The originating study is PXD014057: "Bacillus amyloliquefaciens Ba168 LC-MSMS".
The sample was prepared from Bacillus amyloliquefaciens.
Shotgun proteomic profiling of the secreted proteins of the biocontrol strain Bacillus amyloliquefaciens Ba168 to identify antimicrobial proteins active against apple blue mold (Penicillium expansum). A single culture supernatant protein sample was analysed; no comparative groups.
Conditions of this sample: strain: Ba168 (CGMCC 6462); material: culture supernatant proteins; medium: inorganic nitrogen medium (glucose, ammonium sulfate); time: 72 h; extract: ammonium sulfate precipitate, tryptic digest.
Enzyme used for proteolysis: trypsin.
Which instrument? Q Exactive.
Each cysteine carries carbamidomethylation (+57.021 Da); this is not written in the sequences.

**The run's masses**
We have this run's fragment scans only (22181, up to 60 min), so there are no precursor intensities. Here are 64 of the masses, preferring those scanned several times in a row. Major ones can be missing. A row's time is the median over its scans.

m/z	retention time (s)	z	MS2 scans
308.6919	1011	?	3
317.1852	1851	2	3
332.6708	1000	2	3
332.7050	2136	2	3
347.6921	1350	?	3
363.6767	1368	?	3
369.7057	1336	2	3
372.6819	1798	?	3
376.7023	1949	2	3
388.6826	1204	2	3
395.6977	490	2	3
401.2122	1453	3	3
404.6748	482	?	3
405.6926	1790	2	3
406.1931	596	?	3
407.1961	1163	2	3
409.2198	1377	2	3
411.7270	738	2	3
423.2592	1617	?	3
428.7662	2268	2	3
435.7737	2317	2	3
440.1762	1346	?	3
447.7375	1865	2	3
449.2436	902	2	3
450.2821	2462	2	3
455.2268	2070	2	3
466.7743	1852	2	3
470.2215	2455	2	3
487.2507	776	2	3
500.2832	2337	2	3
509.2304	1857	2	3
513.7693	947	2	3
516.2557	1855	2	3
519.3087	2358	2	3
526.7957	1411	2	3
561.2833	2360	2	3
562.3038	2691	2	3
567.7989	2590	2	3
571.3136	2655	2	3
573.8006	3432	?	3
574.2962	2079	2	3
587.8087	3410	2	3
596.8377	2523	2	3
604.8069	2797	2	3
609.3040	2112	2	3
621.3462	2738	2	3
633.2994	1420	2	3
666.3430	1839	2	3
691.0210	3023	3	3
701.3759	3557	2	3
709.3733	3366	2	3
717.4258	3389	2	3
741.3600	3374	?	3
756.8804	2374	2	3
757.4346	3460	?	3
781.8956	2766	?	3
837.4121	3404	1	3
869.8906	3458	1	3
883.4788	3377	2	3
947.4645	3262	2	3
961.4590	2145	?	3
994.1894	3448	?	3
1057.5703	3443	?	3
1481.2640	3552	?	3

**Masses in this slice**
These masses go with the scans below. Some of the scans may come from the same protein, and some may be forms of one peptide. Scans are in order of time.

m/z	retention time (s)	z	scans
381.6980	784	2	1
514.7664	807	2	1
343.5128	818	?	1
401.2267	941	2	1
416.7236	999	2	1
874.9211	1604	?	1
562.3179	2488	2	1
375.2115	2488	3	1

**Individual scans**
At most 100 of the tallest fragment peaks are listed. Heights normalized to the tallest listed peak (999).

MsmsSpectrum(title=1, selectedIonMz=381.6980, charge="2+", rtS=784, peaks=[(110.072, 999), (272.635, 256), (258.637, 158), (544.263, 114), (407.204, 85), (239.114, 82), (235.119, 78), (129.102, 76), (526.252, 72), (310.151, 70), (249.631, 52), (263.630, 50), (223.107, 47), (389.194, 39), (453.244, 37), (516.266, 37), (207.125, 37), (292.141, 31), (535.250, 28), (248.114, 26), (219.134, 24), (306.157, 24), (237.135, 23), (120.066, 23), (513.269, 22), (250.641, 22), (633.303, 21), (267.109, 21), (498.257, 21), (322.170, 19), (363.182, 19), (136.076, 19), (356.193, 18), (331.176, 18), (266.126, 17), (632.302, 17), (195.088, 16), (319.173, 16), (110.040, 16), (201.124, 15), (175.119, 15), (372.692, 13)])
Suggested sequence: HTAPHVT 0.95
Protein: Dihydrolipoamide acetyltransferase component of pyruvate dehydrogenase complex (BKP66_02165, A0AAP7TCG6)
What each peak is:
- 120.066: y1
- 219.134: y2
- 356.193: y3
- 453.244: y4
- 239.114: b2
- 310.151: b3
- 407.204: b4
- 544.263: b5
- 272.635: b5++
- 322.170: b6++
- 201.124: y2-H2O
- 292.141: b3-H2O
- 389.194: b4-H2O
- 526.252: b5-H2O
- 263.630: b5-H2O++
- 516.266: a5
- 372.692: p-H2O++
- 207.125: int(PH-CO)
- 235.119: int(PH)
- 237.135: int(HV)
- 306.157: int(APH)
- 110.072: immonium H

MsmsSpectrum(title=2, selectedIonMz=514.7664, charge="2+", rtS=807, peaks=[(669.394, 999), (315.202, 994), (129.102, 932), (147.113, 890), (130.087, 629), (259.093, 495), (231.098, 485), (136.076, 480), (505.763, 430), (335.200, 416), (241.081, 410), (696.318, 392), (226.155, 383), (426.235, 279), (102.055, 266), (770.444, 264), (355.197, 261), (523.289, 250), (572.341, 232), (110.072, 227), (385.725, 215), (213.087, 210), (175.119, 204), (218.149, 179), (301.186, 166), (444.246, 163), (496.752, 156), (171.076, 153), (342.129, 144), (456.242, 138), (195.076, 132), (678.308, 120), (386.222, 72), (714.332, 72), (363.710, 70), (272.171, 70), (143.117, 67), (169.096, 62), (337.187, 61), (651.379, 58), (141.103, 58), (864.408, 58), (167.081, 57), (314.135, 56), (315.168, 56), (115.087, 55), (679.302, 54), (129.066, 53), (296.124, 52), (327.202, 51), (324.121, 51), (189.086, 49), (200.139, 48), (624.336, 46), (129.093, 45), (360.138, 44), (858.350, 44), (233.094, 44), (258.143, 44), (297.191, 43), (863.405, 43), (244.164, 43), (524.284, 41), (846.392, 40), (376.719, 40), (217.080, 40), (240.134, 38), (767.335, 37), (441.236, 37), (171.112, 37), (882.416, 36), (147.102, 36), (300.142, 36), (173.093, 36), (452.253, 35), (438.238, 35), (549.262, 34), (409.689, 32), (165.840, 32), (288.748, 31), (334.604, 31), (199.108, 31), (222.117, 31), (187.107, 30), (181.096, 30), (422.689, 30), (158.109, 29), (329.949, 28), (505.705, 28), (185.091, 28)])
Suggested sequence: EETPKEPAK 0.99
Protein: a variant or close relative of Dihydrolipoamide acetyltransferase component of pyruvate dehydrogenase complex (BKP66_02165, A0AAP7TCG6)
What each peak is:
- 147.113: y1
- 218.149: y2
- 315.202: y3
- 444.246: y4
- 572.341: y5
- 669.394: y6
- 335.200: y6++
- 770.444: y7
- 385.725: y7++
- 259.093: b2
- 360.138: b3
- 714.332: b6
- 882.416: b8
- 129.102: y1-H2O
- 130.087: y1-NH3
- 200.139: y2-H2O
- 297.191: y3-H2O
- 426.235: y4-H2O
- 651.379: y6-H2O
- 376.719: y7-H2O++
- 441.236: y8-H2O++
- 241.081: b2-H2O
- 342.129: b3-H2O
- 696.318: b6-H2O
- 864.408: b8-H2O
- 102.055: a1
- 231.098: a2
- 505.763: p-H2O++
- 141.103: int(PA-CO)
- 169.096: int(PA)
- 171.112: int(TP-CO)
- 181.096: int(TP-H2O)
- 199.108: int(TP)
- 226.155: int(PK)
- 240.134: int(KE-H2O)
- 258.143: int(KE)
- 327.202: int(TPK)
- 337.187: int(PKE-H2O)
- 355.197: int(PKE)
- 452.253: int(PKEP)
- 456.242: int(ETPK)
- 523.289: int(PKEPA)

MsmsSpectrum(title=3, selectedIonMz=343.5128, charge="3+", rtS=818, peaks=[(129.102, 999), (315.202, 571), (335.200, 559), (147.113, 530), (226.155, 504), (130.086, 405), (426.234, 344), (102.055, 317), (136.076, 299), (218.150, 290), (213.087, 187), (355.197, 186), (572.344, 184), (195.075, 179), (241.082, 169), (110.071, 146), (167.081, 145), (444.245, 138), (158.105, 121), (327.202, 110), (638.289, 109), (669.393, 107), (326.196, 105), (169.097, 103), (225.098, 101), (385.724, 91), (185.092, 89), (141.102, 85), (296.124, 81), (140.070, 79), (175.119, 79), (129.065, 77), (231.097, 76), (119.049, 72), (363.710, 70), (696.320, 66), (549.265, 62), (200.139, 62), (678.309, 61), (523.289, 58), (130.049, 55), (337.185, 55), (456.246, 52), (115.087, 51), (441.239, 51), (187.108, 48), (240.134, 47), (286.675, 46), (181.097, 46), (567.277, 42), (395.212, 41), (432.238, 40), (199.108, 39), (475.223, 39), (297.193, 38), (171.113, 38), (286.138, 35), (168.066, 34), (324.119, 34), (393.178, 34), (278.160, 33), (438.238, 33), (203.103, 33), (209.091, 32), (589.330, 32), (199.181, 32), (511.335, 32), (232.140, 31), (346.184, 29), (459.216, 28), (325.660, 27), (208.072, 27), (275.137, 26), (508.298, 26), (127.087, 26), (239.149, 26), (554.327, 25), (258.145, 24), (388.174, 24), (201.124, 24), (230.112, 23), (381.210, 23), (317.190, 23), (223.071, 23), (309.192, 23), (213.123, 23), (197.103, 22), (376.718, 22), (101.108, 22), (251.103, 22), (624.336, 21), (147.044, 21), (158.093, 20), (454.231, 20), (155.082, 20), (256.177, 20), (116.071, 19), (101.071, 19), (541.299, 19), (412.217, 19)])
The same neutral mass as scan 2, at another charge and at about the same time. The peaks in common include scan 2's y1, y2, y3, y4, y5, y6, y6++ and y7++.
Suggested sequence: EETPKEPAK 0.99
Protein: a variant or close relative of Dihydrolipoamide acetyltransferase component of pyruvate dehydrogenase complex (BKP66_02165, A0AAP7TCG6)
What each peak is:
- 147.113: y1
- 218.150: y2
- 315.202: y3
- 158.105: y3++
- 444.245: y4
- 572.344: y5
- 286.675: y5++
- 669.393: y6
- 335.200: y6++
- 385.724: y7++
- 129.102: y1-H2O
- 130.086: y1-NH3
- 200.139: y2-H2O
- 201.124: y2-NH3
- 297.193: y3-H2O
- 426.234: y4-H2O
- 554.327: y5-H2O
- 278.160: y5-NH3++
- 326.196: y6-H2O++
- 376.718: y7-H2O++
- 441.239: y8-H2O++
- 241.082: b2-H2O
- 567.277: b5-H2O
- 696.320: b6-H2O
- 102.055: a1
- 231.097: a2
- 141.102: int(PA-CO)
- 169.097: int(PA)
- 171.113: int(TP-CO)
- 181.097: int(TP-H2O)
- 199.108: int(TP)
- 226.155: int(PK)
- 240.134: int(KE-H2O)
- 258.145: int(KE)
- 309.192: int(TPK-H2O)
- 327.202: int(TPK)
- 337.185: int(PKE-H2O)
- 355.197: int(PKE)
- 456.246: int(ETPK)
- 523.289: int(PKEPA)
- 101.108: immonium K

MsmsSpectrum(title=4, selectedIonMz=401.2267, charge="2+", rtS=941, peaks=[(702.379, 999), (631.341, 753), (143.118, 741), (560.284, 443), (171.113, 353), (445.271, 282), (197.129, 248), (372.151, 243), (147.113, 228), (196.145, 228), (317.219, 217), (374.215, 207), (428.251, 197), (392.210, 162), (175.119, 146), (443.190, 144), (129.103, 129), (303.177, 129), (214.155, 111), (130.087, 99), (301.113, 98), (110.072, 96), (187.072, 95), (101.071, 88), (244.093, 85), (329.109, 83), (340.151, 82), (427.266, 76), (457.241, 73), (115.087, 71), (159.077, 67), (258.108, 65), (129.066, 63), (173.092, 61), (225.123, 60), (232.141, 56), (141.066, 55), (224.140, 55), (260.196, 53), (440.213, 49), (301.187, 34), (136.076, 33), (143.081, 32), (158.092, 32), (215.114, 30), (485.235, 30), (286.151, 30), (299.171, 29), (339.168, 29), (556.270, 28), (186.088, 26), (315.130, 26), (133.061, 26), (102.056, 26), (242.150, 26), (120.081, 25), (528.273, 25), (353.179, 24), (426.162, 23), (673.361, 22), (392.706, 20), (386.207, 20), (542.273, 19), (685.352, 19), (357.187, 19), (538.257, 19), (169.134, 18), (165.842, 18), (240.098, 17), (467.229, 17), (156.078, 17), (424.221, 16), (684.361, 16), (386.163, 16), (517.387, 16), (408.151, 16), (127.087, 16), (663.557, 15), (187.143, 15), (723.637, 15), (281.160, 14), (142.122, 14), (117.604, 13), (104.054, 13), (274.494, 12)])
Suggested sequence: VAADQGIK 0.99
Protein: Dihydrolipoamide acetyltransferase component of pyruvate dehydrogenase complex (BKP66_02165, A0AAP7TCG6)
What each peak is:
- 147.113: y1
- 260.196: y2
- 317.219: y3
- 631.341: y6
- 702.379: y7
- 171.113: b2
- 242.150: b3
- 485.235: b5
- 129.103: y1-H2O
- 130.087: y1-NH3
- 427.266: y4-H2O
- 428.251: y4-NH3
- 684.361: y7-H2O
- 685.352: y7-NH3
- 224.140: b3-H2O
- 339.168: b4-H2O
- 467.229: b5-H2O
- 143.118: a2
- 214.155: a3
- 457.241: a5
- 115.087: int(AA-CO)
- 143.081: int(AA)
- 158.092: int(QG-CO)
- 159.077: int(AD-CO)
- 186.088: int(QG)
- 187.072: int(AD)
- 244.093: int(DQ)
- 258.108: int(AAD)
- 299.171: int(QGI)
- 301.113: int(DQG)
- 315.130: int(ADQ)
- 372.151: int(ADQG)
- 101.071: immonium Q

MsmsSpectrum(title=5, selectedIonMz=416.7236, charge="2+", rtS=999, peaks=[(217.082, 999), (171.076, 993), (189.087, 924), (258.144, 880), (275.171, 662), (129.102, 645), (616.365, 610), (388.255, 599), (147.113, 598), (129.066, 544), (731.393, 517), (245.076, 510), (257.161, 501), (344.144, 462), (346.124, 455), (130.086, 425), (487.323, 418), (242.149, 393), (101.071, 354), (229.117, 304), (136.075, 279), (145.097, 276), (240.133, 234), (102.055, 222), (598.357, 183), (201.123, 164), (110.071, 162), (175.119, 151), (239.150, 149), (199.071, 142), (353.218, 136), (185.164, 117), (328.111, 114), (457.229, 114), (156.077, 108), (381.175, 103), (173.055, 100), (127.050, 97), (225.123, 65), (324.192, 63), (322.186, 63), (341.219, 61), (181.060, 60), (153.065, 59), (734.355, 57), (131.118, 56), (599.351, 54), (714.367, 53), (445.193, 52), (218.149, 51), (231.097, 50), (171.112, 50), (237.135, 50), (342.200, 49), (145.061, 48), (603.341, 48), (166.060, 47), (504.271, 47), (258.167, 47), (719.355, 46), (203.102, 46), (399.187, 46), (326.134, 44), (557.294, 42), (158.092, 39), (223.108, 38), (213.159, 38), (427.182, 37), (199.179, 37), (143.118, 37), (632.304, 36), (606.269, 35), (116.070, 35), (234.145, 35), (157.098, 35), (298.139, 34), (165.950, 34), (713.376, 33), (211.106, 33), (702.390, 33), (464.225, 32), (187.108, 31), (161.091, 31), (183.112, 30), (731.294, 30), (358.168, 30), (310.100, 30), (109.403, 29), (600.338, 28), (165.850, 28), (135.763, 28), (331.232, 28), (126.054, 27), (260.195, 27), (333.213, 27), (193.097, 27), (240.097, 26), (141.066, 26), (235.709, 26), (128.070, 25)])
Suggested sequence: TDEVIQK 0.99
Protein: Dihydrolipoamide acetyltransferase component of pyruvate dehydrogenase complex (BKP66_02165, A0AAP7TCG6)
What each peak is:
- 147.113: y1
- 275.171: y2
- 388.255: y3
- 487.323: y4
- 616.365: y5
- 731.393: y6
- 217.082: b2
- 346.124: b3
- 445.193: b4
- 129.102: y1-H2O
- 130.086: y1-NH3
- 257.161: y2-H2O
- 258.144: y2-NH3
- 598.357: y5-H2O
- 713.376: y6-H2O
- 714.367: y6-NH3
- 199.071: b2-H2O
- 328.111: b3-H2O
- 427.182: b4-H2O
- 189.087: a2
- 185.164: int(VI-CO)
- 201.123: int(EV-CO)
- 211.106: int(EV-H2O)
- 213.159: int(VI)
- 229.117: int(EV)
- 242.149: int(IQ)
- 245.076: int(DE)
- 324.192: int(EVI-H2O)
- 326.134: int(DEV-H2O)
- 341.219: int(VIQ)
- 342.200: int(EVI)
- 344.144: int(DEV)
- 457.229: int(DEVI)
- 101.071: immonium Q
- 102.055: immonium E

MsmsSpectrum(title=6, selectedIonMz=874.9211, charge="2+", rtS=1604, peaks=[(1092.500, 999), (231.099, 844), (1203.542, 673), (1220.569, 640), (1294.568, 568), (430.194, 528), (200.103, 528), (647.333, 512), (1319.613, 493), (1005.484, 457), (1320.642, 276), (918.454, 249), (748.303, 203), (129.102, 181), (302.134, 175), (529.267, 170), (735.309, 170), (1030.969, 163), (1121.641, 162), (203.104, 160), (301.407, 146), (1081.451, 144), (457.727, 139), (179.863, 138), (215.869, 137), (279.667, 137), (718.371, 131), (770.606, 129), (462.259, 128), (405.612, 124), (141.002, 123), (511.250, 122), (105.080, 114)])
Suggested sequence: TEAQVQSSAEAGQDISK 0.99
Protein: Dihydrolipoamide acetyltransferase component of pyruvate dehydrogenase complex (BKP66_02165, A0AAP7TCG6)
What each peak is:
- 462.259: y4
- 647.333: y6
- 718.371: y7
- 918.454: y9
- 1005.484: y10
- 1092.500: y11
- 1220.569: y12
- 231.099: b2
- 302.134: b3
- 430.194: b4
- 529.267: b5
- 129.102: y1-H2O
- 1203.542: y12-NH3
- 511.250: b5-H2O
- 203.104: a2
- 200.103: int(AQ)

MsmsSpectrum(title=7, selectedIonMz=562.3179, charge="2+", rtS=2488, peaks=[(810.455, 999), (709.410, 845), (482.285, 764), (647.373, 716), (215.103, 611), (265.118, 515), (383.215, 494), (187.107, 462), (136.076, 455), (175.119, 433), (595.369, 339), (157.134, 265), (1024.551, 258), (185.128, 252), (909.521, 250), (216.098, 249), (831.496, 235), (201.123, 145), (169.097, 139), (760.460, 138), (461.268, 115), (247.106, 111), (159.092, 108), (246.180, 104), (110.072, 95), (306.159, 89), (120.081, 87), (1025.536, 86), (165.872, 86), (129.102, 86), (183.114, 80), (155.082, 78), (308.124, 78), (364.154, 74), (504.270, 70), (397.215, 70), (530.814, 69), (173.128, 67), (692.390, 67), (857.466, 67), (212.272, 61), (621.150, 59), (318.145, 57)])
Suggested sequence: VDVTNLVAHR 0.90
Protein: Dihydrolipoamide acetyltransferase component of pyruvate dehydrogenase complex (BKP66_02165, A0AAP7TCG6)
What each peak is:
- 175.119: y1
- 383.215: y3
- 482.285: y4
- 595.369: y5
- 709.410: y6
- 810.455: y7
- 909.521: y8
- 1024.551: y9
- 215.103: b2
- 692.390: y6-NH3
- 504.270: y9-NH3++
- 187.107: a2
- 173.128: int(VT-CO)
- 183.114: int(VT-H2O)
- 201.123: int(VT)
- 216.098: int(TN)
- 110.072: immonium H

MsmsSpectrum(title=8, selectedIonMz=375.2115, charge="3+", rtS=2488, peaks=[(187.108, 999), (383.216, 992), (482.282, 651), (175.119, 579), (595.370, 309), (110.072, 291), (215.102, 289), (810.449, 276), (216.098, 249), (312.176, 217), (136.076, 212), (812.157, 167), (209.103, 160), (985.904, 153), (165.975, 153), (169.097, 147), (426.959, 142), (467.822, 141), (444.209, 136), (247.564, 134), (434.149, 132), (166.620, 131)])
Same neutral mass as scan 7, at another charge and at about the same time. The peaks in common include that scan's b2, y1, y3, y4, y5 and y7.
Suggested sequence: VDVTNLVAHR 0.99
Protein: Dihydrolipoamide acetyltransferase component of pyruvate dehydrogenase complex (BKP66_02165, A0AAP7TCG6)
What each peak is:
- 175.119: y1
- 312.176: y2
- 383.216: y3
- 482.282: y4
- 595.370: y5
- 810.449: y7
- 215.102: b2
- 187.108: a2
- 209.103: int(AH)
- 216.098: int(TN)
- 110.072: immonium H

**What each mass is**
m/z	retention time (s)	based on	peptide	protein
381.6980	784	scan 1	HTAPHVT	Dihydrolipoamide acetyltransferase component of pyruvate dehydrogenase complex (A0AAP7TCG6)
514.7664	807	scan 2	EETPKEPAK	a variant or close relative of Dihydrolipoamide acetyltransferase component of pyruvate dehydrogenase complex (A0AAP7TCG6)
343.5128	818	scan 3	EETPKEPAK	a variant or close relative of Dihydrolipoamide acetyltransferase component of pyruvate dehydrogenase complex (A0AAP7TCG6)
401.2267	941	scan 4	VAADQGIK	Dihydrolipoamide acetyltransferase component of pyruvate dehydrogenase complex (A0AAP7TCG6)
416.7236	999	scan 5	TDEVIQK	Dihydrolipoamide acetyltransferase component of pyruvate dehydrogenase complex (A0AAP7TCG6)
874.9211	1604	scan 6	TEAQVQSSAEAGQDISK	Dihydrolipoamide acetyltransferase component of pyruvate dehydrogenase complex (A0AAP7TCG6)
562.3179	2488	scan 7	VDVTNLVAHR	Dihydrolipoamide acetyltransferase component of pyruvate dehydrogenase complex (A0AAP7TCG6)
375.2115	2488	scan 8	VDVTNLVAHR	Dihydrolipoamide acetyltransferase component of pyruvate dehydrogenase complex (A0AAP7TCG6)

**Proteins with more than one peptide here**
- Scans 1, 2, 3, 4, 5, 6, 7 and 8: 6 peptides of Dihydrolipoamide acetyltransferase component of pyruvate dehydrogenase complex (BKP66_02165, A0AAP7TCG6) or of its close relatives.